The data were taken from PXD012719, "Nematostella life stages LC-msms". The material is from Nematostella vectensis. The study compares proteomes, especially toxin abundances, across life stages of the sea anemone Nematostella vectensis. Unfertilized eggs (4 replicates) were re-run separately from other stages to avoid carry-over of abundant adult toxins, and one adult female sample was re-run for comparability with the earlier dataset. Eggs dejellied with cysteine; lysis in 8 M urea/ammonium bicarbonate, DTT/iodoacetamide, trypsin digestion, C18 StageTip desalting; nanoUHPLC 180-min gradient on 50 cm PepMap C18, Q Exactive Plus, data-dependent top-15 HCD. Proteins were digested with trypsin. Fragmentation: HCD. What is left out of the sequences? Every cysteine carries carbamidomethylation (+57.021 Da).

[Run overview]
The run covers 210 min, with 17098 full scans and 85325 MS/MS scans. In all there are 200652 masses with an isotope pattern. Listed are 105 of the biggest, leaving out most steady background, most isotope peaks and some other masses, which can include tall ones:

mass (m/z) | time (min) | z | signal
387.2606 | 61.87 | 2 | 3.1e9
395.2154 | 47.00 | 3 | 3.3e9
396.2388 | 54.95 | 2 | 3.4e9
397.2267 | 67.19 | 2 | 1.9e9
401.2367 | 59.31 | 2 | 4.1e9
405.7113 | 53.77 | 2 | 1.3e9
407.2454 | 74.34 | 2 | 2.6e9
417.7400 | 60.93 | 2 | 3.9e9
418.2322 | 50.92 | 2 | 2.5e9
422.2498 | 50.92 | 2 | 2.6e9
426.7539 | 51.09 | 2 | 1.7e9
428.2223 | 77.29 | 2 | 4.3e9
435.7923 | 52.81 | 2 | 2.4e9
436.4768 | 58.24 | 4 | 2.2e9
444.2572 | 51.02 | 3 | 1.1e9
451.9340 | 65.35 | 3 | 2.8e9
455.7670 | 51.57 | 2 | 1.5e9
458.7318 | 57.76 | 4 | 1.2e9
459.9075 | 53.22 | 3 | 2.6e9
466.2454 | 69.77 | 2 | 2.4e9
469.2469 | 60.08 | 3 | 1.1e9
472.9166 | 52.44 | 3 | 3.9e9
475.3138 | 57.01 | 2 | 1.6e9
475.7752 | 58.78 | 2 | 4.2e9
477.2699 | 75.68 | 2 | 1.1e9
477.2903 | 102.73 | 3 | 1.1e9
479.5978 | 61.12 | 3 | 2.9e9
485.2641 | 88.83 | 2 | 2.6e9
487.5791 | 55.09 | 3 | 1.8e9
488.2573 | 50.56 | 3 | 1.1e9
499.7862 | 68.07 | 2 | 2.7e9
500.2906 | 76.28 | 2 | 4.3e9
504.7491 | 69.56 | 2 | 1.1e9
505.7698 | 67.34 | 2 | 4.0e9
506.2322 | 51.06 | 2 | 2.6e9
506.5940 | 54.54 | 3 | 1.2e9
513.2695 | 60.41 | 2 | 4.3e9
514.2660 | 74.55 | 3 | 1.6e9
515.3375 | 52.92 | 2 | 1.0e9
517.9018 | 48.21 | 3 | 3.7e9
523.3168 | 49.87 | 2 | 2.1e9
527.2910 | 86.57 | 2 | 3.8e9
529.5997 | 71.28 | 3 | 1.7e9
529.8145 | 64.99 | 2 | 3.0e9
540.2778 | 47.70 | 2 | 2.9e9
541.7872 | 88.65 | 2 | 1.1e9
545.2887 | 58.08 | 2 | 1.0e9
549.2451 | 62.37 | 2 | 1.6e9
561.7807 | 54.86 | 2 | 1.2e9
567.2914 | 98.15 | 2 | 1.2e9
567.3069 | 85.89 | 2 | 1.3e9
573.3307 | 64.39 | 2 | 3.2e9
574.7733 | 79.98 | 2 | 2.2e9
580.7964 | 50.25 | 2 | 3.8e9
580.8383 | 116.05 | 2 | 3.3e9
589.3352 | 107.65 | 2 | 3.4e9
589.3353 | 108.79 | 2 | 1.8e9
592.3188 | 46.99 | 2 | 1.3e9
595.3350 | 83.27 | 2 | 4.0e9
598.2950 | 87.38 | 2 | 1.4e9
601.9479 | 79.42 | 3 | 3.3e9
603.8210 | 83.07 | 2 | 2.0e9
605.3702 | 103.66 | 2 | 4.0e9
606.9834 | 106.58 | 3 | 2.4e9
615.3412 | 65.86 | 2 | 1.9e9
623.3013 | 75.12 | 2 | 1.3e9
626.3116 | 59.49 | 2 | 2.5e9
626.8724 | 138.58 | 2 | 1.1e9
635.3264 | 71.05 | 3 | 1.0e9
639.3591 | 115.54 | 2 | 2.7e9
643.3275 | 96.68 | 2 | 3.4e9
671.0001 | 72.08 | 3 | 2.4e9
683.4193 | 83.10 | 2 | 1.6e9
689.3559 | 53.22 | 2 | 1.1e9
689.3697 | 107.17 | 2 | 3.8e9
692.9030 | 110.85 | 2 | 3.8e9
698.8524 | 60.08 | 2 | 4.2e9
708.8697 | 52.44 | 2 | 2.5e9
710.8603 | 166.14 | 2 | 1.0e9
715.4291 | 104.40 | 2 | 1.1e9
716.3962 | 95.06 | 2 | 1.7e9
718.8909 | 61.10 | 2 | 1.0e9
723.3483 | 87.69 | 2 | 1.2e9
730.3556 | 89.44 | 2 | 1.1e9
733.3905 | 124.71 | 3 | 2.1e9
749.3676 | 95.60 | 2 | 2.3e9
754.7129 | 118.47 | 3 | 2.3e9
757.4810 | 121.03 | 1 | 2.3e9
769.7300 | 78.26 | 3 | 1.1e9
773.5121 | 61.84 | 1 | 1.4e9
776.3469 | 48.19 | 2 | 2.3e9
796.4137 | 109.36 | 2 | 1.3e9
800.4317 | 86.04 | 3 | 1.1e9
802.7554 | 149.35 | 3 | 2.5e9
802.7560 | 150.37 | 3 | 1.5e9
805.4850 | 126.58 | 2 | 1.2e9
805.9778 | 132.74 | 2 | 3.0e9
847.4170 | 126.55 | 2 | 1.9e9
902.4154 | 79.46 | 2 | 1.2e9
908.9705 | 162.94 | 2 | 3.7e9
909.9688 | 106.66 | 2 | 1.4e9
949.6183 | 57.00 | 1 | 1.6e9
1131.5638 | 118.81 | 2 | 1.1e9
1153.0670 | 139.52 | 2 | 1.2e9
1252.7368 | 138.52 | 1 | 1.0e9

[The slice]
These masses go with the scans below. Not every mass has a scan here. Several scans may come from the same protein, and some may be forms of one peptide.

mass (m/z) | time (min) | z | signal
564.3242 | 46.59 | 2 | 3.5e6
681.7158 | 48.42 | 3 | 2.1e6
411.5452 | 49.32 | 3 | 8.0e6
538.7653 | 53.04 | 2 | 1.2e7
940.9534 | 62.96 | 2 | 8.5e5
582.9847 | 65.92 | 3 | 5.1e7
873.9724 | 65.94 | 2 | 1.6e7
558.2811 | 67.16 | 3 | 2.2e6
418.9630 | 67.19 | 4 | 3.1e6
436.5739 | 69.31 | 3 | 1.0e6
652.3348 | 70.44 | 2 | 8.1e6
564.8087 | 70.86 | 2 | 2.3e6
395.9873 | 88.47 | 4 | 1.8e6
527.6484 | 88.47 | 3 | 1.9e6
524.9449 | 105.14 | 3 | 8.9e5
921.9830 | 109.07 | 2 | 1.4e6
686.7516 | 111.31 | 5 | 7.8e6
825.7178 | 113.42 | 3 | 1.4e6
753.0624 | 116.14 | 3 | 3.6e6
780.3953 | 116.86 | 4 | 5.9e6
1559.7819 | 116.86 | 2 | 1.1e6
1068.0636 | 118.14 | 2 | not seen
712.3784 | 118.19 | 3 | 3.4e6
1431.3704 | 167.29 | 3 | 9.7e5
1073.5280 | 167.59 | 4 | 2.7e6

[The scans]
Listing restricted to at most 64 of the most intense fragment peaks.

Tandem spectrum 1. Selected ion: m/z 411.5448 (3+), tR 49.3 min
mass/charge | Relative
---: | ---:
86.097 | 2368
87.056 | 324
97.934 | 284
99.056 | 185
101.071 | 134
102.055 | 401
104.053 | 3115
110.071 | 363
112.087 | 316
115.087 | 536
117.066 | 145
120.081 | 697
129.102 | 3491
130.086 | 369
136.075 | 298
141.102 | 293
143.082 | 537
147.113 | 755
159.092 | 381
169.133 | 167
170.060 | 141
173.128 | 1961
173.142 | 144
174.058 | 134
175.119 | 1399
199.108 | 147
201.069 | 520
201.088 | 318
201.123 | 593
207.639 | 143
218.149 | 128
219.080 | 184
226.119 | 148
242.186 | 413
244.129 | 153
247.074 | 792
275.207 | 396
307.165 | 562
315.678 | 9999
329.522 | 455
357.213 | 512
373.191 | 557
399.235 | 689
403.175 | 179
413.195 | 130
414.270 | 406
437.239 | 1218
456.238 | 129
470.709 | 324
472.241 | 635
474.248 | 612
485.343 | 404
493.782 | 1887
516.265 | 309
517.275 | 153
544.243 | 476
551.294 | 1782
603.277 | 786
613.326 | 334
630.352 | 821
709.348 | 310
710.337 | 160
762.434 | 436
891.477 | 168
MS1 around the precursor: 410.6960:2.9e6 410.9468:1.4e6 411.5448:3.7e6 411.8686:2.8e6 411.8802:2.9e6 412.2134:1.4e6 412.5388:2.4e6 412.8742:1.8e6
Best hit: MDLKDPAMRR - secure
Protein: Large ribosomal subunit protein eL28 (NEMVEDRAFT_v1g236761, A7RYT2)
Marked peaks: y1 +R (175.119) | y5 (630.352) | y5^2 (315.678) | y6^2 +D (373.191) | y7^2 +K (437.239) | y8^2 +L (493.782) | y8^3 (329.522) | y9^2 +D (551.294) | b2 +MD (247.074) | b5 +LKD (603.277) | y4-NH3 (516.265) | y5-NH3 (613.326) | y5-NH3^2 (307.165) | a2 (219.080) | int(LK) (242.186) | int(KD) (244.129) | int(DLK) (357.213) | int(PAMR) (456.238) | int(DLKD) (472.241) | Imm-L/I (86.097) | Imm-M (104.053) | Imm-R-NH3 (112.087)

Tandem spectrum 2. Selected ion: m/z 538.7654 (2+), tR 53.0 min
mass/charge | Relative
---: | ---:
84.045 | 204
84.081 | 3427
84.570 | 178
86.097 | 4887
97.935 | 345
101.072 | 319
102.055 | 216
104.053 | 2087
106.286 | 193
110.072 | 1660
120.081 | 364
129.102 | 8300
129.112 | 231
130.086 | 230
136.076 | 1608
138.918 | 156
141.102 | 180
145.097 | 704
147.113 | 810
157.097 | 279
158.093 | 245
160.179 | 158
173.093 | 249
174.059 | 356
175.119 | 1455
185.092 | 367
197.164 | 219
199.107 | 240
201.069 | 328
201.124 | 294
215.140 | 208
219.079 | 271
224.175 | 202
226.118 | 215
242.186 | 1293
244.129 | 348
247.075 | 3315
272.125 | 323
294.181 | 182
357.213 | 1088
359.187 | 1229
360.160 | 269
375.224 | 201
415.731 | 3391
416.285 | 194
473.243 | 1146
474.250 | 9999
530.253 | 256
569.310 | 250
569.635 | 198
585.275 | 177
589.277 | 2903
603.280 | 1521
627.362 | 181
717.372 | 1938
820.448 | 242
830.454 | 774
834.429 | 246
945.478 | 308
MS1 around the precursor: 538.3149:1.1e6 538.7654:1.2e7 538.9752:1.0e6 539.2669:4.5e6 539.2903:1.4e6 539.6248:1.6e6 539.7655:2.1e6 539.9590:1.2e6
Against scan 1, the neutral mass is about 156.10 Da lighter. Shared peaks include scan 1's b2, b5 and y1. Moved by the same mass, divided by the ion's charge: that scan's y5 to 474.250 (y4 here), y7^2 to 359.187 (y6^2 here), y8^2 to 415.731 (y7^2 here), y9^2 to 473.243 (y8^2 here).
Best hit: MDLKDPAMR - secure
Protein: Large ribosomal subunit protein eL28 (NEMVEDRAFT_v1g236761, A7RYT2)
Marked peaks: y1 +R (175.119) | y4 +PAM (474.250) | y5 +D (589.277) | y6 +K (717.372) | y6^2 (359.187) | y7 +L (830.454) | y7^2 (415.731) | y8 +D (945.478) | y8^2 (473.243) | b2 +MD (247.075) | b3 +L (360.160) | b5 +KD (603.280) | y1-NH3 (158.093) | b5-H2O (585.275) | a2 (219.079) | precursor-NH3^2 (530.253) | int(LK) (242.186) | int(KD) (244.129) | int(DLK) (357.213) | Imm-K-NH3 (84.081) | Imm-L/I (86.097) | Imm-M (104.053) | Imm-R (129.112)

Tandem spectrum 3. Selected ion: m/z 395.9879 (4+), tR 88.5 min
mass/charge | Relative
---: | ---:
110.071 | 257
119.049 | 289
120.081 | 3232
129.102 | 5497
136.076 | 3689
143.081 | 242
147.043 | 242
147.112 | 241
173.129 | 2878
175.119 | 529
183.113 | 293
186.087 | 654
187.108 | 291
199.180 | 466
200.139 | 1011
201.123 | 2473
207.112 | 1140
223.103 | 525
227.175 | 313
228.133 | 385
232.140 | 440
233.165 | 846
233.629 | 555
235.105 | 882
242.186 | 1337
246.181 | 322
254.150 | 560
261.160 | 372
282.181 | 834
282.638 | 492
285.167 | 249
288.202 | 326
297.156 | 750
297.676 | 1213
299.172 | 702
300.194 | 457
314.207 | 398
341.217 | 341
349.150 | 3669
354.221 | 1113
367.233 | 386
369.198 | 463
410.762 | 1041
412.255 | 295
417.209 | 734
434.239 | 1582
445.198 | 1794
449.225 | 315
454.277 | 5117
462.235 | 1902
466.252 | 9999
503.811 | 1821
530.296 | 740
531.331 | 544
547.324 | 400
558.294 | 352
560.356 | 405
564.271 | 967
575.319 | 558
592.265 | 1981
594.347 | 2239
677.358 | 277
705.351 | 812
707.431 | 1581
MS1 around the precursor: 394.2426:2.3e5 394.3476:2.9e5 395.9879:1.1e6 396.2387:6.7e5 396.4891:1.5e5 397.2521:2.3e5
Best hit: YANLLVSLLKPHGR - secure
Protein: thiopurine S-methyltransferase (NEMVEDRAFT_v1g238963, A7RKP1)
Marked peaks: y1 +R (175.119) | y2 +G (232.140) | y3 +H (369.198) | y4 +P (466.252) | y4^2 (233.629) | y5 +K (594.347) | y5^2 (297.676) | y6 +L (707.431) | y6^2 (354.221) | y7^2 +L (410.762) | y8^2 +S (454.277) | y9^2 +V (503.811) | y10^2 +L (560.356) | b2 +YA (235.105) | b3 +N (349.150) | b4 +L (462.235) | b5 +L (575.319) | y4-NH3 (449.225) | b5-NH3 (558.294) | a2 (207.112) | a4 (434.239) | a5 (547.324) | int(SL-CO) (173.129) | int(SL-H2O) (183.113) | int(AN) (186.087) | int(VS) (187.108) | int(LL-CO) (199.180) | int(NL-CO) (200.139) | int(SL) (201.123) | int(LL) (227.175) | int(NL) (228.133) | int(LK) (242.186) | int(LVS-H2O) (282.181) | int(ANL) (299.172) | int(LVS) (300.194) | int(SLL) (314.207) | int(NLL) (341.217) | int(ANLL) (412.255) | Imm-H (110.071) | Imm-Y (136.076)

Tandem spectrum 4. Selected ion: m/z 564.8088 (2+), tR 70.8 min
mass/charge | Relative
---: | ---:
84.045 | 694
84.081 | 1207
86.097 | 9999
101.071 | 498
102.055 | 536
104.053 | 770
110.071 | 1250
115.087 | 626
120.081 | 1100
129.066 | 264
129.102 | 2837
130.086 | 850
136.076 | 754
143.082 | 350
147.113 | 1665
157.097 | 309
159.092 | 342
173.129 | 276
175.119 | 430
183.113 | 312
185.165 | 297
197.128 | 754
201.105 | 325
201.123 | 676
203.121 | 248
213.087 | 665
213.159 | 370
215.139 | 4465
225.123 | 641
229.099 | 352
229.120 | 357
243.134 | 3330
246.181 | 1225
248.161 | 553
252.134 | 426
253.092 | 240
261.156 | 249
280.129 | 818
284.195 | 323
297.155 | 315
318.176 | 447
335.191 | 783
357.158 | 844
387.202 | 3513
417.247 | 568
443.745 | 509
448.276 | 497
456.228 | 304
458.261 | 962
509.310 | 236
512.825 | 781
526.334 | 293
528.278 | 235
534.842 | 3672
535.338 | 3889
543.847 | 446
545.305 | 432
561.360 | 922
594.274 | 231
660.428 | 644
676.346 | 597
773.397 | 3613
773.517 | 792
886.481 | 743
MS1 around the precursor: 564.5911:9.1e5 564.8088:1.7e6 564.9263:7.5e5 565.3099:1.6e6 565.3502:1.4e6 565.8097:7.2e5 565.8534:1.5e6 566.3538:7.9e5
Best hit: EILPMQVGNK - secure
Protein: Cation-transporting P-type ATPase N-terminal domain-containing protein (NEMVEDRAFT_v1g166011, A7S3I0)
Marked peaks: y1 +K (147.113) | y2 +N (261.156) | y3 +G (318.176) | y4 +V (417.247) | y5 +Q (545.305) | y6 +M (676.346) | y7 +P (773.397) | y7^2 (387.202) | y8 +L (886.481) | y8^2 (443.745) | b2 +EI (243.134) | y1-H2O (129.102) | y1-NH3 (130.086) | y5-NH3 (528.278) | b2-H2O (225.123) | a1 (102.055) | a2 (215.139) | int(VG) (157.097) | int(PM-CO) (201.105) | int(PM) (229.099) | int(PMQ) (357.158) | int(PMQV) (456.228) | Imm-E-H2O (84.045) | Imm-K-NH3 (84.081) | Imm-L/I (86.097) | Imm-Q (101.071) | Imm-M (104.053)

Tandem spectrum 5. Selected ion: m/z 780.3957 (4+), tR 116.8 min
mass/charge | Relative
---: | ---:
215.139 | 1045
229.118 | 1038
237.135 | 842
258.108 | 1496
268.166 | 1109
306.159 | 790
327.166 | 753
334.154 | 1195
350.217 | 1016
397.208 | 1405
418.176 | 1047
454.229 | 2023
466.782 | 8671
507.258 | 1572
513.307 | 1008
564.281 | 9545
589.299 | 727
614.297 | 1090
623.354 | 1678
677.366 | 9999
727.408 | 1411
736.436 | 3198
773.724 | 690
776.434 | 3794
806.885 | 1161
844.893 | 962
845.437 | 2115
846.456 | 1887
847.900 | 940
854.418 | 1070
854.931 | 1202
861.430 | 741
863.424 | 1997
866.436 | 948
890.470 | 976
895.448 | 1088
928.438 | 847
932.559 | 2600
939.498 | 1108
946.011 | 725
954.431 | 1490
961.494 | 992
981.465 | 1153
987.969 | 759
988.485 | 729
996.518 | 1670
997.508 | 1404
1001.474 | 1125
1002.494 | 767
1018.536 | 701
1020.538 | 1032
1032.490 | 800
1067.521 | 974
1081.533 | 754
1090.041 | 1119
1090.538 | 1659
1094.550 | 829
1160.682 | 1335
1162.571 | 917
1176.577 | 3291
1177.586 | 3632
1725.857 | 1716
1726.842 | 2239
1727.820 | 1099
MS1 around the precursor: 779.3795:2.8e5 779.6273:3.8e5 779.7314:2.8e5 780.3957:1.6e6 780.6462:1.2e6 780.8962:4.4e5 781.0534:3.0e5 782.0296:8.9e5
Best hit: TLTGCVIDSGDGVTHVIPVAEGYVIGSCIK picked at isotope +1 - probable
Protein: Actin-related protein 3 (NEMVEDRAFT_v1g165941, A7S3B3)
Marked peaks: y4 (507.258) | y5 +G (564.281) | y6 +I (677.366) | y7 +V (776.434) | y8 +Y (939.498) | y9 +G (996.518) | b2 +TL (215.139) | b16^2 (806.885) | b17 +I (1725.857) | b17^2 (863.424) | b19^2 +PV (961.494) | b22^2 +AEG (1090.041) | b6-H2O (614.297) | b17-H2O^2 (854.418) | b23-H2O^2 (1162.571) | int(AEG) (258.108) | int(PVA) (268.166) | int(HVI) (350.217) | int(PVAE) (397.208) | int(TGCV) (418.176) | int(PVAEG) (454.229) | b22^2 iso1 (1090.538)

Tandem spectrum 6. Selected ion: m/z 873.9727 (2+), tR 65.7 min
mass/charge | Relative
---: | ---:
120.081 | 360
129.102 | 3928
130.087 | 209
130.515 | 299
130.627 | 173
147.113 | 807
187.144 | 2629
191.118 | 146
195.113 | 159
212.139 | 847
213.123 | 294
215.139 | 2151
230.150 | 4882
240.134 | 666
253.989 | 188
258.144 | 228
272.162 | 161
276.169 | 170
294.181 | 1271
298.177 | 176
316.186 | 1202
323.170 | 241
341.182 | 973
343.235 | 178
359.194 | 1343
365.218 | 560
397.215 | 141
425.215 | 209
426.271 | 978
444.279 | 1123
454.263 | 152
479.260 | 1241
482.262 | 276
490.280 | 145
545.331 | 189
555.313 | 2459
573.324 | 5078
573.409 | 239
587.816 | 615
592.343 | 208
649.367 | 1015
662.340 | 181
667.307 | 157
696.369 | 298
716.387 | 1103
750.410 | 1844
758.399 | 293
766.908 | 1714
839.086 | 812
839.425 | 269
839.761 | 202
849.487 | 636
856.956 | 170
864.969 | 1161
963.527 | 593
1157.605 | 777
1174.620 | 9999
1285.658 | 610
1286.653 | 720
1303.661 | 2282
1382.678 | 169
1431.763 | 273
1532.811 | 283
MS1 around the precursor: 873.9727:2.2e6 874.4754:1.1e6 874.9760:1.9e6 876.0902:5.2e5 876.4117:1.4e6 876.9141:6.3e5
Best hit: TLTKEPNNVTGLNAFK - secure
Protein: Large ribosomal subunit protein eL28 (NEMVEDRAFT_v1g236761, A7RYT2)
Marked peaks: y1 +K (147.113) | y2 +F (294.181) | y3 +A (365.218) | y4 +N (479.260) | y5 +L (592.343) | y6 +G (649.367) | y7 +T (750.410) | y8 +V (849.487) | y9 +N (963.527) | y9^2 (482.262) | y11 +PN (1174.620) | y11^2 (587.816) | y12 +E (1303.661) | y13 +K (1431.763) | y13^2 (716.387) | y14 +T (1532.811) | y14^2 (766.908) | b2 +TL (215.139) | b3 +T (316.186) | b4 +K (444.279) | b5 +E (573.324) | y1-H2O (129.102) | y1-NH3 (130.087) | y2-H2O (276.169) | y11-NH3 (1157.605) | y12-H2O (1285.658) | y12-NH3 (1286.653) | y14-NH3^2 (758.399) | b3-H2O (298.177) | b4-H2O (426.271) | b5-H2O (555.313) | a2 (187.144) | a5 (545.331) | precursor-H2O^2 (864.969) | int(TK-H2O) (212.139) | int(TK) (230.150) | int(KE-H2O) (240.134) | int(KE) (258.144) | int(TGL) (272.162) | int(TKE-H2O) (341.182) | int(LTK) (343.235) | int(TKE) (359.194) | int(PNNV) (425.215) | Imm-F (120.081)

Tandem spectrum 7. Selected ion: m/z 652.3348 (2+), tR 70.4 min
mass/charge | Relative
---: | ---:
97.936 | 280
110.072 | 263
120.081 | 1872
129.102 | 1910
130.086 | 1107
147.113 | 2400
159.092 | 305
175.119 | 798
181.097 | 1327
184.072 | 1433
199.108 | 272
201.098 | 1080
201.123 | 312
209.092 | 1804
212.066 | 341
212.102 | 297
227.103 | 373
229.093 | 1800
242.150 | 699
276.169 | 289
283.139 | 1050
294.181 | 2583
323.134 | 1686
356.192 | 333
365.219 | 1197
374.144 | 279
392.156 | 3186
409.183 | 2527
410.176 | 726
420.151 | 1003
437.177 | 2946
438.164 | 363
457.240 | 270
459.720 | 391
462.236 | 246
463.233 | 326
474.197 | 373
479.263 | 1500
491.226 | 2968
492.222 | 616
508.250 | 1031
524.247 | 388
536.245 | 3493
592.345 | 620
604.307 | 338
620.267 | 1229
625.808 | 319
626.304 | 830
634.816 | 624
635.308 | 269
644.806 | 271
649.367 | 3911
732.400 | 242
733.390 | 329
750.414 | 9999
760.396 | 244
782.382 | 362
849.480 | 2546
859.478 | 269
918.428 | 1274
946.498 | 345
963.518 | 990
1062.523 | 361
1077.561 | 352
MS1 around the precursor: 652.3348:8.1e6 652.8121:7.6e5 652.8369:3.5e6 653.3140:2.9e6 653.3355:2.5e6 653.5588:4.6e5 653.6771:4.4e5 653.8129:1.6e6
Relative to scan 6, the neutral mass is about 443.28 Da lighter. Shared peaks include scan 6's y2, y3, y4, y5, y6, y7, y8 and y9.
Best hit: EPNNVTGLNAFK - secure
Protein: Large ribosomal subunit protein eL28 (NEMVEDRAFT_v1g236761, A7RYT2)
Marked peaks: y1 +K (147.113) | y2 +F (294.181) | y3 +A (365.219) | y4 +N (479.263) | y5 +L (592.345) | y6 +G (649.367) | y7 +T (750.414) | y8 +V (849.480) | y9 +N (963.518) | y10 +N (1077.561) | b2 +EP (227.103) | y1-H2O (129.102) | y1-NH3 (130.086) | y2-H2O (276.169) | y4-NH3 (462.236) | y7-H2O (732.400) | y7-NH3 (733.390) | y9-NH3 (946.498) | b2-H2O (209.092) | b3-H2O (323.134) | b4-H2O (437.177) | b4-NH3 (438.164) | b5-H2O (536.245) | a2 (199.108) | int(NN-CO) (201.098) | int(VT) (201.123) | int(PN) (212.102) | int(NN) (229.093) | int(GLNA) (356.192) | Imm-F (120.081)

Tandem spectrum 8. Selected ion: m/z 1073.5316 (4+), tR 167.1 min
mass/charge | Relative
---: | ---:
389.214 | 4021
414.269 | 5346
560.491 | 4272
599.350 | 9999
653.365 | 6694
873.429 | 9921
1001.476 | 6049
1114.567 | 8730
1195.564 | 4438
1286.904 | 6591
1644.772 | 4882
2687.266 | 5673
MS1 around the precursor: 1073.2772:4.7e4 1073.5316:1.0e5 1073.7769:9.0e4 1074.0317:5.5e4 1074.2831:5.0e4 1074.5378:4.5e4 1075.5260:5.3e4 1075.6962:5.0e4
Best hit: FLGPEIFFHPEFSNPDFTTPLSEVVDNVIQNCPIDVR picked at isotope +1 - uncertain
Protein: Actin-related protein 3 (NEMVEDRAFT_v1g165941, A7S3B3), if the peptide is right
Marked peaks: y3 +DVR (389.214) | y5 +PI (599.350) | y7 +NC (873.429) | y8 +Q (1001.476) | y9 +I (1114.567) | b14-H2O (1644.772)

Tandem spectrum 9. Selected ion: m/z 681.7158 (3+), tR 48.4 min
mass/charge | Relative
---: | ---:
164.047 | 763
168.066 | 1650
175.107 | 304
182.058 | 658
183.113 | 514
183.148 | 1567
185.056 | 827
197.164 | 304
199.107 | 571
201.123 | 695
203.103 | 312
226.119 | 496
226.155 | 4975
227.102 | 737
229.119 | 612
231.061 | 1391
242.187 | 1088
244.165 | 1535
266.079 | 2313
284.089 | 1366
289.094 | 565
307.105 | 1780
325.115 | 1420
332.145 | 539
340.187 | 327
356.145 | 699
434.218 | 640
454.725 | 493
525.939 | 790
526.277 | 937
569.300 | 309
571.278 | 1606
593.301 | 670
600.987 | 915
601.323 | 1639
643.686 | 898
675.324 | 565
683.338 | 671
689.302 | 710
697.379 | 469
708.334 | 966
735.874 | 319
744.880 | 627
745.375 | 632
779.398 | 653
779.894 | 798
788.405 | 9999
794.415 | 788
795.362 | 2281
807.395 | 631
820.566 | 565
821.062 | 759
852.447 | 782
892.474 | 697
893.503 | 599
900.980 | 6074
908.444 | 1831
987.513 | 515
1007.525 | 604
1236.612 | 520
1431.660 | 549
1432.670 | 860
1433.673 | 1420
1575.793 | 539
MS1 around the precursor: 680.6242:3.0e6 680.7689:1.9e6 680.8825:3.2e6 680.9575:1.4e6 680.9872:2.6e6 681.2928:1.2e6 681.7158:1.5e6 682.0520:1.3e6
Best hit: IKPKPIETQVISHHMQR picked at isotope +1 - secure
Protein: Actin-related protein 3 (NEMVEDRAFT_v1g165941, A7S3B3)
Marked peaks: y3 +MQR (434.218) | y4 +H (571.278) | y5 +H (708.334) | y6 +S (795.362) | y7 +I (908.444) | y7^2 (454.725) | y8 +V (1007.525) | y10 +TQ (1236.612) | y11^2 +E (683.338) | y13 +PI (1575.793) | y13^2 (788.405) | y14^2 +K (852.447) | y15^2 +P (900.980) | y15^3 (600.987) | y16^3 +K (643.686) | b2 +IK (242.187) | y13-H2O^2 (779.398) | y13-NH3^2 (779.894) | y15-NH3^2 (892.474) | int(IS-H2O) (183.113) | int(IS) (201.123) | int(KP) (226.155) | int(PIE) (340.187) | y15^3 iso1 (601.323)

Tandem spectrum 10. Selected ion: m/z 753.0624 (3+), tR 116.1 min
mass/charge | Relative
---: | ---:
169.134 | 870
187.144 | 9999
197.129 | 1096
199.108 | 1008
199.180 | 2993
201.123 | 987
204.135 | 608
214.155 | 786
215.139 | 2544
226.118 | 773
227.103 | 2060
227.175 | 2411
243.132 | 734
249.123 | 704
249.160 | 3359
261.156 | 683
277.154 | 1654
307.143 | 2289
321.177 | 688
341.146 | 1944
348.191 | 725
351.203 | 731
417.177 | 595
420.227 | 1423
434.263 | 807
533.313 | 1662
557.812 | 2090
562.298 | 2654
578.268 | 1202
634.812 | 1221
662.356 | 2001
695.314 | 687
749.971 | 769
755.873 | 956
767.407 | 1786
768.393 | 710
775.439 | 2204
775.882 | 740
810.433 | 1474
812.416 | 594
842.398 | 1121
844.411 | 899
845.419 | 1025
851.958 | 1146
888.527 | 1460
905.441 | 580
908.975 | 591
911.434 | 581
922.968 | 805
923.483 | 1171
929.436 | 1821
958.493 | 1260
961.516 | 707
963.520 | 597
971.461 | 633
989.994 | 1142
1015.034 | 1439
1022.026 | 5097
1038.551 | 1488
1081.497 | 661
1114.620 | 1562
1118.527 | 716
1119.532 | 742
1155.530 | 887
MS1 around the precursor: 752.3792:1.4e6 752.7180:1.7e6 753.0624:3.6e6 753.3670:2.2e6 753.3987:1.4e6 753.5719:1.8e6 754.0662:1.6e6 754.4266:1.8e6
Best hit: TIPENPKEFSPELLEILCK - secure
Protein: Cation-transporting P-type ATPase N-terminal domain-containing protein (NEMVEDRAFT_v1g166011, A7S3I0)
Marked peaks: y2 +CK (307.143) | y3 +L (420.227) | y4 +I (533.313) | y5 +E (662.356) | y6 +L (775.439) | y7 +L (888.527) | y9 +PE (1114.620) | y9^2 (557.812) | y14^2 (851.958) | y15^2 +N (908.975) | y17^2 +PE (1022.026) | b2 +TI (215.139) | b2-H2O (197.129) | a2 (187.144) | int(PEN) (341.146)

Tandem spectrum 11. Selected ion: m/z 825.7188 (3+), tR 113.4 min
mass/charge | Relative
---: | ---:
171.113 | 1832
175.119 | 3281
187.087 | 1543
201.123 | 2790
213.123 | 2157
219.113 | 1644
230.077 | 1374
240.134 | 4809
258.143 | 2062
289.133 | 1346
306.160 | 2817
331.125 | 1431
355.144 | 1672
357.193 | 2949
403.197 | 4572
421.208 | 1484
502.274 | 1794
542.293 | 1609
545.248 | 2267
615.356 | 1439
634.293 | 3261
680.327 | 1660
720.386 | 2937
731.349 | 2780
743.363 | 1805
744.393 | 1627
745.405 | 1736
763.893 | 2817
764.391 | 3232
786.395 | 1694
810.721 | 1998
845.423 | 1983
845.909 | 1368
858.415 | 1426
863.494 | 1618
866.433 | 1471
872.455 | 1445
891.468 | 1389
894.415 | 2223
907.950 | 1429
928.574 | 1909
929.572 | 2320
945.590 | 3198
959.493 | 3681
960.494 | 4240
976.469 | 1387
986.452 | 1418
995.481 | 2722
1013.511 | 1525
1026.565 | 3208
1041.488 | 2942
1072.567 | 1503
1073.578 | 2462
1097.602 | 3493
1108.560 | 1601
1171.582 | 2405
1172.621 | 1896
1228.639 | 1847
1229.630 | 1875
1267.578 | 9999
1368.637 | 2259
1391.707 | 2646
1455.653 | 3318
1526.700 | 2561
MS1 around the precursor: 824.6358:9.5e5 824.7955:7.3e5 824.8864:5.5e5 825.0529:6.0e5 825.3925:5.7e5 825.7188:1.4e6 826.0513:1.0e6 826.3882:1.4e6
Best hit: AVWFGGSMLASTPEFYSVCHTK - secure
Protein: Actin-related protein 3 (NEMVEDRAFT_v1g165941, A7S3B3)
Marked peaks: y4 (545.248) | y6 +SV (731.349) | y7 +Y (894.415) | y8 +F (1041.488) | y10 +PE (1267.578) | y10^2 (634.293) | y11 +T (1368.637) | y12 +S (1455.653) | y13 +A (1526.700) | y18^2 (986.452) | b2 +AV (171.113) | b3 +W (357.193)

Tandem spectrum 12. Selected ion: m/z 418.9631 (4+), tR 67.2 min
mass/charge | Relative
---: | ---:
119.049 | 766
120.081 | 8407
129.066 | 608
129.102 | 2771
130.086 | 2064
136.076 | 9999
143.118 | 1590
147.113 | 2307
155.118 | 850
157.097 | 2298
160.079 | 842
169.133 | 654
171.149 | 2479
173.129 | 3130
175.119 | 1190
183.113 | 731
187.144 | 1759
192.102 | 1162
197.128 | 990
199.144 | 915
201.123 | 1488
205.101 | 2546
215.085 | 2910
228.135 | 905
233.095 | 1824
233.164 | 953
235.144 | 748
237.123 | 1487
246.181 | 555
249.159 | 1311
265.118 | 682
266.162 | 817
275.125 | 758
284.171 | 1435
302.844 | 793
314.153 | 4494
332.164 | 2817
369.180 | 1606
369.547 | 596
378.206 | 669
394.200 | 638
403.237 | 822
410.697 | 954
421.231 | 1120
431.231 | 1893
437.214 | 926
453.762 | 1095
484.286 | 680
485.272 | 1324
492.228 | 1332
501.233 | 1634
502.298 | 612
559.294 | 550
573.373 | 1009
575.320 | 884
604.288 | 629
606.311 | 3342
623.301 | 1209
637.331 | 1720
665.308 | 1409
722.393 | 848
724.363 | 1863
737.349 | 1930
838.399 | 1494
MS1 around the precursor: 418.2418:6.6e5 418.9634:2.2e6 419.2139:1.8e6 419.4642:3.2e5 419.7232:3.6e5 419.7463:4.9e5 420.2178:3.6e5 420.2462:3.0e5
Best hit: MTVVQLYTMGQHHK - secure
Protein: Cation-transporting P-type ATPase N-terminal domain-containing protein (NEMVEDRAFT_v1g166011, A7S3I0)
Marked peaks: y1 +K (147.113) | y2 +H (284.171) | y3 +H (421.231) | y5 +GQ (606.311) | y6 +M (737.349) | y6^2 (369.180) | y7 +T (838.399) | y8^2 +Y (501.233) | b2 +MT (233.095) | b3 +V (332.164) | b4 +V (431.231) | b5 +Q (559.294) | y1-H2O (129.102) | y1-NH3 (130.086) | y2-H2O (266.162) | y7-H2O^2 (410.697) | y8-H2O^2 (492.228) | b2-H2O (215.085) | b3-H2O (314.153) | a2 (205.101) | a4 (403.237) | int(VV-CO) (171.149) | int(TV-CO) (173.129) | int(TV-H2O) (183.113) | int(VV) (199.144) | int(TV) (201.123) | int(VQ) (228.135) | int(YT-CO) (237.123) | int(YT) (265.118) | int(HH) (275.125) | Imm-Y (136.076)

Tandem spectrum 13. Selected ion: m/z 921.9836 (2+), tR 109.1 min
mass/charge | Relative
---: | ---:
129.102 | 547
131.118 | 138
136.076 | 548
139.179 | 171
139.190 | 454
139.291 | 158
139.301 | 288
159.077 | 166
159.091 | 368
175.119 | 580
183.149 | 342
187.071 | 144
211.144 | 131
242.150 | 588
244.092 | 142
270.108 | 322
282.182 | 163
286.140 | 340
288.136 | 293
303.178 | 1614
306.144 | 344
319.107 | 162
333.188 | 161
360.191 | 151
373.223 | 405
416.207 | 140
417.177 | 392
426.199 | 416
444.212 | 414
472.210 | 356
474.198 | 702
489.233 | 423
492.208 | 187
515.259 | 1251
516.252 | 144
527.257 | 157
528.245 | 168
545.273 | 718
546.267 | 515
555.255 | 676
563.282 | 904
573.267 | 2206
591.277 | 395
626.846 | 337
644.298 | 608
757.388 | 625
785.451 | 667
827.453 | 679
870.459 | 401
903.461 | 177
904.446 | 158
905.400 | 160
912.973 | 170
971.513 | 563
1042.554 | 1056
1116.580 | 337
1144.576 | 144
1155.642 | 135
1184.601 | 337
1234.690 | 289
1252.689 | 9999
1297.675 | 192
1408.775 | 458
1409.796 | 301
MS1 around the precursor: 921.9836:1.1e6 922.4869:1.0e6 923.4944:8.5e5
Best hit: FGTEGVPIATIIEPDGAR - secure
Protein: Cation-transporting P-type ATPase N-terminal domain-containing protein (NEMVEDRAFT_v1g166011, A7S3I0)
Marked peaks: y1 +R (175.119) | y3 +GA (303.178) | y5 +PD (515.259) | y6 +E (644.298) | y7 +I (757.388) | y8 +I (870.459) | y9 +T (971.513) | y10 +A (1042.554) | y11 +I (1155.642) | y12 +P (1252.689) | y12^2 (626.846) | y14 +GV (1408.775) | b3 +FGT (306.144) | b5 +EG (492.208) | b6 +V (591.277) | y12-H2O (1234.690) | b3-H2O (288.136) | b4-H2O (417.177) | b5-H2O (474.198) | b6-H2O (573.267) | a6 (563.282) | precursor-H2O^2 (912.973) | int(GT) (159.077) | int(PI-CO) (183.149) | int(EG) (187.071) | int(PI) (211.144) | int(DGA) (244.092) | int(PDG) (270.108) | int(PIA) (282.182) | int(EGV) (286.140)

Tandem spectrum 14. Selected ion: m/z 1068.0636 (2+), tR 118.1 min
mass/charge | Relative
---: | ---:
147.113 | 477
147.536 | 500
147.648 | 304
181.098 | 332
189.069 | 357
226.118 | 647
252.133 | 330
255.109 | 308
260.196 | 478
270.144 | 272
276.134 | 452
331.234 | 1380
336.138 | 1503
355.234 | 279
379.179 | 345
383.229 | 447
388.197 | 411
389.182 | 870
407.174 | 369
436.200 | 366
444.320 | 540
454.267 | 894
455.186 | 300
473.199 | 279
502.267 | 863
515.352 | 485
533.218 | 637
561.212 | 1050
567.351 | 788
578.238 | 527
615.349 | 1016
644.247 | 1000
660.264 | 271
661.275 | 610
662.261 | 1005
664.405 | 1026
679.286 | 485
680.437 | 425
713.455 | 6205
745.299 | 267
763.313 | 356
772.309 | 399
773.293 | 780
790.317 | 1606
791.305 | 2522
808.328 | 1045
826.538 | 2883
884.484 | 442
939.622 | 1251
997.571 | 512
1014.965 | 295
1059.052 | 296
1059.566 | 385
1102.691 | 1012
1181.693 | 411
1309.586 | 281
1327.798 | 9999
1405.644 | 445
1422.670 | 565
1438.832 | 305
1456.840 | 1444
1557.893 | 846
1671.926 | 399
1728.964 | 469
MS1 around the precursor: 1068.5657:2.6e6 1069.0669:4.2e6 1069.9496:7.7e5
Best hit: MGFAGNTEPQYILPTAIAIK - secure
Protein: Actin-related protein 3 (NEMVEDRAFT_v1g165941, A7S3B3)
Marked peaks: y1 +K (147.113) | y2 +I (260.196) | y3 +A (331.234) | y4 +I (444.320) | y5 +A (515.352) | y7 +PT (713.455) | y8 +L (826.538) | y9 +I (939.622) | y10 +Y (1102.691) | y12 +PQ (1327.798) | y12^2 (664.405) | y13 +E (1456.840) | y14 +T (1557.893) | y15 +N (1671.926) | y16 +G (1728.964) | b2 +MG (189.069) | b3 +F (336.138) | b4 +A (407.174) | b6 +GN (578.238) | b7 +T (679.286) | b8 +E (808.328) | b12 (1309.586) | b13 +L (1422.670) | y13-H2O (1438.832) | b6-NH3 (561.212) | b7-H2O (661.275) | b7-NH3 (662.261) | b8-H2O (790.317) | b8-NH3 (791.305) | b13-NH3 (1405.644) | a4 (379.179) | precursor-H2O^2 (1059.052) | int(PQ) (226.118) | int(PTA-H2O) (252.133) | int(PTA) (270.144) | int(GFA) (276.134) | int(LPTA) (383.229) | int(PQY) (389.182) | int(PTAIA) (454.267) | int(PQYI) (502.267) | int(PTAIAI) (567.351) | int(PQYIL) (615.349)

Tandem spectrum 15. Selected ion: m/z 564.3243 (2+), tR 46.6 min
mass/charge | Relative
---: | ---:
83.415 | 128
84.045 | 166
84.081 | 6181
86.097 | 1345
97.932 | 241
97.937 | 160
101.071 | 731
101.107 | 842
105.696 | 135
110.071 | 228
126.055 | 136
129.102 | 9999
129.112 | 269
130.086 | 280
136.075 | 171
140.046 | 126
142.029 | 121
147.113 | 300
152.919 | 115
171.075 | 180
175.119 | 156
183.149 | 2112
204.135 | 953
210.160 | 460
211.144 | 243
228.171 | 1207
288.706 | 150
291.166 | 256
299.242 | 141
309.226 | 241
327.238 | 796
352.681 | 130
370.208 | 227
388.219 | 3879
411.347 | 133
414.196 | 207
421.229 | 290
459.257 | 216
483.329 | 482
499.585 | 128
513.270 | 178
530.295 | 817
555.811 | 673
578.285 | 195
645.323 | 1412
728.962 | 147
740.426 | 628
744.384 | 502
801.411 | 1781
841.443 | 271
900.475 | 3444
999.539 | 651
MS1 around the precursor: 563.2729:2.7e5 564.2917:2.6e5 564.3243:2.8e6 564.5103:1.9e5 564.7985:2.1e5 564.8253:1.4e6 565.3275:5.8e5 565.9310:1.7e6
Best hit: KVVGVDAAPSGK - secure
Protein: Large ribosomal subunit protein eL28 (NEMVEDRAFT_v1g236761, A7RYT2)
Marked peaks: y1 +K (147.113) | y2 +G (204.135) | y3 +S (291.166) | y4 +P (388.219) | y5 +A (459.257) | y6 +A (530.295) | y7 +D (645.323) | y8 +V (744.384) | y9 +G (801.411) | y10 +V (900.475) | y11 +V (999.539) | b2 +KV (228.171) | b3 +V (327.238) | b5 +GV (483.329) | b8 +DAA (740.426) | y1-H2O (129.102) | y1-NH3 (130.086) | y4-H2O (370.208) | y6-NH3 (513.270) | b2-H2O (210.160) | b2-NH3 (211.144) | b3-H2O (309.226) | a1 (101.107) | a3 (299.242) | precursor-NH3^2 (555.811) | Imm-K-NH3 (84.081)

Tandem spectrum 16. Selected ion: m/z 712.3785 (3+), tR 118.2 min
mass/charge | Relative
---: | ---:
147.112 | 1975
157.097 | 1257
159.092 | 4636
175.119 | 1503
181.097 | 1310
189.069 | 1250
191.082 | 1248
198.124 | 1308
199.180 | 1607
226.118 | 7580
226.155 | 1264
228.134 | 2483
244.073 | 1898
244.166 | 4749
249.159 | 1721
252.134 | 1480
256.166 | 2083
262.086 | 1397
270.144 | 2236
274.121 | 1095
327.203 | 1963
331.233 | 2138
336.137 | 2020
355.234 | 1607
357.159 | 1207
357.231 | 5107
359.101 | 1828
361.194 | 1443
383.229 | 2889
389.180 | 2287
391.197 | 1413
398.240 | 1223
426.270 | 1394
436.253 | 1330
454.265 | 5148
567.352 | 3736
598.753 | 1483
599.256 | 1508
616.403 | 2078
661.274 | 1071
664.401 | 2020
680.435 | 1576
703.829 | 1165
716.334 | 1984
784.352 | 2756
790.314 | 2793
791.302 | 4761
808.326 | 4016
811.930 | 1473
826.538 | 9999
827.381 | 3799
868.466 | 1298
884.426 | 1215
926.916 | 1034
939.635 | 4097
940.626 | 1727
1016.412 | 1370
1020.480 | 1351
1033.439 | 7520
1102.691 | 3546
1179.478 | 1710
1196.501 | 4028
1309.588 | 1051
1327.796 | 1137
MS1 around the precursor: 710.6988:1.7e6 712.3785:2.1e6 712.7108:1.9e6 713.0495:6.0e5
The same neutral mass as scan 14, in a different charge state and at about the same time. The peaks in common include scan 14's b8, b12, y1, y3, y8, y10, y12 and y12^2.
Best hit: MGFAGNTEPQYILPTAIAIK - secure
Protein: Actin-related protein 3 (NEMVEDRAFT_v1g165941, A7S3B3)
Marked peaks: y1 +K (147.112) | y3 +AI (331.233) | y6 +TAI (616.403) | y7^2 +P (357.231) | y8 +L (826.538) | y10 +YI (1102.691) | y12 +PQ (1327.796) | y12^2 (664.401) | b2 +MG (189.069) | b3 +F (336.137) | b8 (808.326) | b10 +PQ (1033.439) | b11 +Y (1196.501) | b12 +I (1309.588) | b7-H2O (661.274) | b8-H2O (790.314) | b8-NH3 (791.302) | b10-NH3 (1016.412) | b11-NH3 (1179.478) | int(PQ-CO) (198.124) | int(PQ) (226.118) | int(PTA-H2O) (252.134) | int(AIA) (256.166) | int(PTA) (270.144) | int(LPTA) (383.229) | int(PQY) (389.180) | int(PTAIA) (454.265) | int(PTAIAI) (567.352)

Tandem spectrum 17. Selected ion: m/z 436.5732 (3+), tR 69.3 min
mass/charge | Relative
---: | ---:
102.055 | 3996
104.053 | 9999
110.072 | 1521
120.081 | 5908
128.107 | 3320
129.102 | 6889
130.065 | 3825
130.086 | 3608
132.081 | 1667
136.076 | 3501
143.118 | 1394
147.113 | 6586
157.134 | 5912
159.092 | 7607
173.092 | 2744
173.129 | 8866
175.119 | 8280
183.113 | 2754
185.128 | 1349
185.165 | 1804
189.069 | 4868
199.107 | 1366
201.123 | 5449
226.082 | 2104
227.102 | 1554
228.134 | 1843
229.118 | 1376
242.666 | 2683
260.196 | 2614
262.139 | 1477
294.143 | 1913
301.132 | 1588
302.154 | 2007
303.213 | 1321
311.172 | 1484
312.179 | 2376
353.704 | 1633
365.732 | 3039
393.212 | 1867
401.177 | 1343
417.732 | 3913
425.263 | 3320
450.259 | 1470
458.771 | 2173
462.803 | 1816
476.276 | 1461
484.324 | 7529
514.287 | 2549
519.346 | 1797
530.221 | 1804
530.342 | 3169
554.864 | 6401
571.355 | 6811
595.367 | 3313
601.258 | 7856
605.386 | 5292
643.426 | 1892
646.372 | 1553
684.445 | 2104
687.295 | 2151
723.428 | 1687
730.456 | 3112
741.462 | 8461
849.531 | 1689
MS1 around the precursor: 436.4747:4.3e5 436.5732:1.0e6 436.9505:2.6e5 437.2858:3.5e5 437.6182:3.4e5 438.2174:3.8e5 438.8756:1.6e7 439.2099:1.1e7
Best hit: ENIVEQGLLHR - secure
Protein: isopentenyl-diphosphate Delta-isomerase (NEMVEDRAFT_v1g121175, A7SK28)
Marked peaks: y1 +R (175.119) | y2 +H (312.179) | y3 +L (425.263) | y5 +GL (595.367) | y6 +Q (723.428) | y8^2 +VE (476.276) | y6-NH3^2 (353.704) | y7-H2O^2 (417.732) | b2-H2O (226.082) | a1 (102.055) | Imm-H (110.072)
Probable second peptide in the scan: MGLSPVLR (2+), giving b2 (189.069) | b3 (302.154) | y4 (484.324) | y5 (571.355) | y6 (684.445) | y7 (741.462)

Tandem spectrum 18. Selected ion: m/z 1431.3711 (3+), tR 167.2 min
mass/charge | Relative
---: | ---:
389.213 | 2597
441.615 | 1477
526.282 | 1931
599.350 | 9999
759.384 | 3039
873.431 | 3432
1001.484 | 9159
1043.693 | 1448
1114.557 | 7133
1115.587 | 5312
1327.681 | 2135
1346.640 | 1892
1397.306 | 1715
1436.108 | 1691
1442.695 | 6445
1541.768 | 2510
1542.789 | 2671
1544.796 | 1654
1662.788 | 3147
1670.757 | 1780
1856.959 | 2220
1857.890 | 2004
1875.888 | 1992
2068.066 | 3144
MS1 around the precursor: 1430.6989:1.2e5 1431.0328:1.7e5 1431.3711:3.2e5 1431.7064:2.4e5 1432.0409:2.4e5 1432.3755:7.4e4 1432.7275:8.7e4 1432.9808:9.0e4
Best hit: FLGPEIFFHPEFSNPDFTTPLSEVVDNVIQNCPIDVR picked at isotope +2 - probable
Protein: Actin-related protein 3 (NEMVEDRAFT_v1g165941, A7S3B3)
Marked peaks: y3 +DVR (389.213) | y5 +PI (599.350) | y6 +C (759.384) | y7 +N (873.431) | y8 +Q (1001.484) | y9 +I (1114.557) | y11 +NV (1327.681) | y12 +D (1442.695) | y13 +V (1541.768) | b14 (1662.788) | int(PLSEV) (526.282)

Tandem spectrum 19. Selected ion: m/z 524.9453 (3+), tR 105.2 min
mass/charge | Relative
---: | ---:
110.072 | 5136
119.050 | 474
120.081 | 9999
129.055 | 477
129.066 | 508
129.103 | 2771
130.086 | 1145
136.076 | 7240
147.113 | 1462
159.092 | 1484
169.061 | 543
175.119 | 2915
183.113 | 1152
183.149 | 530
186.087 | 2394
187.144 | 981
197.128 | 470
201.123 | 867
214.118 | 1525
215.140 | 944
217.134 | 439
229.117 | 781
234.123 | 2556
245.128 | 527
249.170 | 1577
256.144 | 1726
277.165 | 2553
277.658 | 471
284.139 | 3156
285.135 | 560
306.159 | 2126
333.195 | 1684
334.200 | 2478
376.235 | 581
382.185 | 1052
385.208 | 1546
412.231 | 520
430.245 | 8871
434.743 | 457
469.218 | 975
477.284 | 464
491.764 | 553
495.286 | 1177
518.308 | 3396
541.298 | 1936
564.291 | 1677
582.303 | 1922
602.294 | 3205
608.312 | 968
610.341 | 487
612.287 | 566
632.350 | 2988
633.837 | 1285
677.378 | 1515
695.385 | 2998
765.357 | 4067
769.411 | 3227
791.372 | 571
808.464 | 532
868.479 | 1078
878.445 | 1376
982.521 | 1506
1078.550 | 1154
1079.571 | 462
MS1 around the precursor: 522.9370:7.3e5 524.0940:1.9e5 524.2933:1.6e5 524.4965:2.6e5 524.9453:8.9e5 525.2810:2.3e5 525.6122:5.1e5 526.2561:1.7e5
Best hit: LPFHSLLYGDPWK - secure
Protein: Kinetochore-associated protein 1 (NEMVEDRAFT_v1g204547, A7RZQ2)
Marked peaks: y1 +K (147.113) | y2 +W (333.195) | y3 +P (430.245) | y5 +GD (602.294) | y6 +Y (765.357) | y7 +L (878.445) | y9 +SL (1078.550) | y10^2 +H (608.312) | b5 (582.303) | b6 +L (695.385) | b7 +L (808.464) | y1-H2O (129.103) | y1-NH3 (130.086) | y3-H2O (412.231) | b5-H2O (564.291) | b6-H2O (677.378) | a2 (183.149) | int(SL-H2O) (183.113) | int(SL) (201.123) | int(PF-CO) (217.134) | int(PF) (245.128) | int(PW-CO) (256.144) | int(PW) (284.139) | int(FH) (285.135) | int(PFH) (382.185) | int(PFHS) (469.218) | Imm-H (110.072) | Imm-F (120.081) | Imm-Y (136.076) | Imm-W (159.092)

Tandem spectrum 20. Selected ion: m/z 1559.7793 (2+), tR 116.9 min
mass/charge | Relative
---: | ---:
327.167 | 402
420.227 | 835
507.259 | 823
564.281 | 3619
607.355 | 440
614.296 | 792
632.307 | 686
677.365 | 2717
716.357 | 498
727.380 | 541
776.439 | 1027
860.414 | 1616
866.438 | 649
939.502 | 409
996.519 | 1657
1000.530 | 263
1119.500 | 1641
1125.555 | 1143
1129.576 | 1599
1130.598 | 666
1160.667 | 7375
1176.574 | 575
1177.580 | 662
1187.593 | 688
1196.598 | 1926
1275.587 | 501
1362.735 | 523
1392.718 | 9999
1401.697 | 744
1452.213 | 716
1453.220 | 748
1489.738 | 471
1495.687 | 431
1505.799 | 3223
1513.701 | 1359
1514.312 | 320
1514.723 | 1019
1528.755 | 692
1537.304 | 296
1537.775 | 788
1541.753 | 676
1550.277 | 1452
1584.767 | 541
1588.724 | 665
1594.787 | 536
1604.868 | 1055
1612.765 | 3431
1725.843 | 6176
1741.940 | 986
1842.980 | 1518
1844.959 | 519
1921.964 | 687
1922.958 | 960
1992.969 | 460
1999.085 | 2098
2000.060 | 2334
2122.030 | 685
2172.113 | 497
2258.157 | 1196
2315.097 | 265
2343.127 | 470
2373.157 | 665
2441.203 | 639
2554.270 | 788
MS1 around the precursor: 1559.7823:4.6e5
Best hit: TLTGCVIDSGDGVTHVIPVAEGYVIGSCIK picked at isotope +1 - secure
Protein: Actin-related protein 3 (NEMVEDRAFT_v1g165941, A7S3B3)
Marked peaks: y3 +CIK (420.227) | y4 +S (507.259) | y5 +G (564.281) | y6 +I (677.365) | y7 +V (776.439) | y8 +Y (939.502) | y9 +G (996.519) | y10 +E (1125.555) | y11 +A (1196.598) | y13 +PV (1392.718) | y14 +I (1505.799) | y15 +V (1604.868) | y16 +H (1741.940) | y17 +T (1842.980) | y19 +GV (1999.085) | y22 +SGD (2258.157) | y22^2 (1129.576) | y23 +D (2373.157) | y27^2 (1401.697) | y28^2 +T (1452.213) | b6 (632.307) | b8 +ID (860.414) | b11 +SGD (1119.500) | b13 +GV (1275.587) | b15 +TH (1513.701) | b16 +V (1612.765) | b17 +I (1725.843) | b19 +PV (1921.964) | b21 +AE (2122.030) | b24 +GYV (2441.203) | b25 +I (2554.270) | b6-H2O (614.296) | b7-H2O (727.380) | b15-H2O (1495.687) | a16 (1584.767) | precursor-H2O^2 (1550.277) | b19 iso1 (1922.958)

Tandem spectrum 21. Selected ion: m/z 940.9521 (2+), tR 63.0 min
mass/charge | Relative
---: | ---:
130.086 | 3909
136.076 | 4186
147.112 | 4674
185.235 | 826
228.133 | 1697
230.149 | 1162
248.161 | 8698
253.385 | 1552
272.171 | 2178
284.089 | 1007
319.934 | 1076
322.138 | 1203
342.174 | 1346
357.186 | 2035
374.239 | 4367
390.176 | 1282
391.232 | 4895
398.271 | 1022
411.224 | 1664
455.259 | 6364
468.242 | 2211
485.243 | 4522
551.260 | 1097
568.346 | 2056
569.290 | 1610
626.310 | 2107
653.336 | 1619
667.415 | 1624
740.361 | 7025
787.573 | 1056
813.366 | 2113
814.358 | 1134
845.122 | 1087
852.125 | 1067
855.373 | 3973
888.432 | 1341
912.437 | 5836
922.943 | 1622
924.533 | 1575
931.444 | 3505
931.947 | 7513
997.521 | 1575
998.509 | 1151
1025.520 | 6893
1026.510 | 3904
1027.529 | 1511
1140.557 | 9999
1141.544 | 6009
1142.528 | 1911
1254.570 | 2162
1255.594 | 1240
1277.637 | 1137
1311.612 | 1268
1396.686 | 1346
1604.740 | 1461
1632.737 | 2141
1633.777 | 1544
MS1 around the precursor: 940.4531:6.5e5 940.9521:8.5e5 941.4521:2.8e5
Best hit: (+43.01)-TGRQPACVIDNGTGYTK - favoured
Protein: Actin-related protein 3 (NEMVEDRAFT_v1g165941, A7S3B3), if the peptide is right
Marked peaks: y1 +K (147.112) | y2 +T (248.161) | y3 +Y (411.224) | y4 +G (468.242) | y5 +T (569.290) | y6 +G (626.310) | y7 +N (740.361) | y8 +D (855.373) | b7 (814.358) | b9 +VI (1026.510) | b10 +D (1141.544) | b11 +N (1255.594) | y1-NH3 (130.086) | y2-H2O (230.149) | precursor-H2O^2 (931.947) | int(TGY) (322.138) | Imm-Y (136.076)

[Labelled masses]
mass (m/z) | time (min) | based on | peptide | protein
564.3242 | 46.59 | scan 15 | KVVGVDAAPSGK | Large ribosomal subunit protein eL28 (A7RYT2)
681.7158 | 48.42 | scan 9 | IKPKPIETQVISHHMQR picked at isotope +1 | Actin-related protein 3 (A7S3B3)
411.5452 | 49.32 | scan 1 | MDLKDPAMRR | Large ribosomal subunit protein eL28 (A7RYT2)
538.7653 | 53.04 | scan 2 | MDLKDPAMR | Large ribosomal subunit protein eL28 (A7RYT2)
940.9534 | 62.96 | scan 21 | (+43.01)-TGRQPACVIDNGTGYTK (uncertain) | Actin-related protein 3 (A7S3B3), if the peptide is right
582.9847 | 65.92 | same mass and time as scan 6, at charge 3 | TLTKEPNNVTGLNAFK | Large ribosomal subunit protein eL28 (A7RYT2)
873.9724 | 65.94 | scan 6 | TLTKEPNNVTGLNAFK | Large ribosomal subunit protein eL28 (A7RYT2)
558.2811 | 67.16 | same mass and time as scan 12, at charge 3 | MTVVQLYTMGQHHK | Cation-transporting P-type ATPase N-terminal domain-containing protein (A7S3I0)
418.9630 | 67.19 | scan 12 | MTVVQLYTMGQHHK | Cation-transporting P-type ATPase N-terminal domain-containing protein (A7S3I0)
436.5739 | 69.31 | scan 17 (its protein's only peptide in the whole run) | ENIVEQGLLHR | isopentenyl-diphosphate Delta-isomerase (A7SK28) (rests on one peptide)
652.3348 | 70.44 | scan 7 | EPNNVTGLNAFK | Large ribosomal subunit protein eL28 (A7RYT2)
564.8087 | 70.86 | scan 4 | EILPMQVGNK | Cation-transporting P-type ATPase N-terminal domain-containing protein (A7S3I0)
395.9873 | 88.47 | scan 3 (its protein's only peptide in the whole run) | YANLLVSLLKPHGR | thiopurine S-methyltransferase (A7RKP1) (rests on one peptide)
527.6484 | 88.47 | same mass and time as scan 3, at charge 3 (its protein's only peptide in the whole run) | YANLLVSLLKPHGR | thiopurine S-methyltransferase (A7RKP1) (rests on one peptide)
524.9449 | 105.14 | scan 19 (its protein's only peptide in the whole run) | LPFHSLLYGDPWK | Kinetochore-associated protein 1 (A7RZQ2) (rests on one peptide)
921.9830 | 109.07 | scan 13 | FGTEGVPIATIIEPDGAR | Cation-transporting P-type ATPase N-terminal domain-containing protein (A7S3I0)
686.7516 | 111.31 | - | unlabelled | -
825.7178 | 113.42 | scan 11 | AVWFGGSMLASTPEFYSVCHTK | Actin-related protein 3 (A7S3B3)
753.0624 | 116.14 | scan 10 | TIPENPKEFSPELLEILCK | Cation-transporting P-type ATPase N-terminal domain-containing protein (A7S3I0)
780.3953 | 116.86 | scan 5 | TLTGCVIDSGDGVTHVIPVAEGYVIGSCIK picked at isotope +1 | Actin-related protein 3 (A7S3B3)
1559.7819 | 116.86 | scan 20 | TLTGCVIDSGDGVTHVIPVAEGYVIGSCIK picked at isotope +1 | Actin-related protein 3 (A7S3B3)
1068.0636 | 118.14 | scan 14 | MGFAGNTEPQYILPTAIAIK | Actin-related protein 3 (A7S3B3)
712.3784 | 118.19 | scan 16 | MGFAGNTEPQYILPTAIAIK | Actin-related protein 3 (A7S3B3)
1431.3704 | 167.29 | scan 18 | FLGPEIFFHPEFSNPDFTTPLSEVVDNVIQNCPIDVR picked at isotope +2 | Actin-related protein 3 (A7S3B3)
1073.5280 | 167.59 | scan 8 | FLGPEIFFHPEFSNPDFTTPLSEVVDNVIQNCPIDVR picked at isotope +1 (uncertain) | Actin-related protein 3 (A7S3B3), if the peptide is right

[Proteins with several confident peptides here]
- Scans 1, 2, 6, 7 and 15: 5 peptides of Large ribosomal subunit protein eL28 (NEMVEDRAFT_v1g236761, A7RYT2). These scans cover residues 24-39, 47-58 and 104-113 of its 137 residues.
- Scans 4, 10, 12 and 13: 4 peptides of Cation-transporting P-type ATPase N-terminal domain-containing protein (NEMVEDRAFT_v1g166011, A7S3I0). These scans cover residues 453-485, 504-513 and 1046-1063 of its 1124 residues.
- Scans 5, 9, 11, 14, 16, 18 and 20: 5 peptides of Actin-related protein 3 (NEMVEDRAFT_v1g165941, A7S3B3). These scans cover residues 19-38, 162-191, 276-312, 358-374 and 376-397 of its 418 residues. Scans 8 and 21 may belong here too.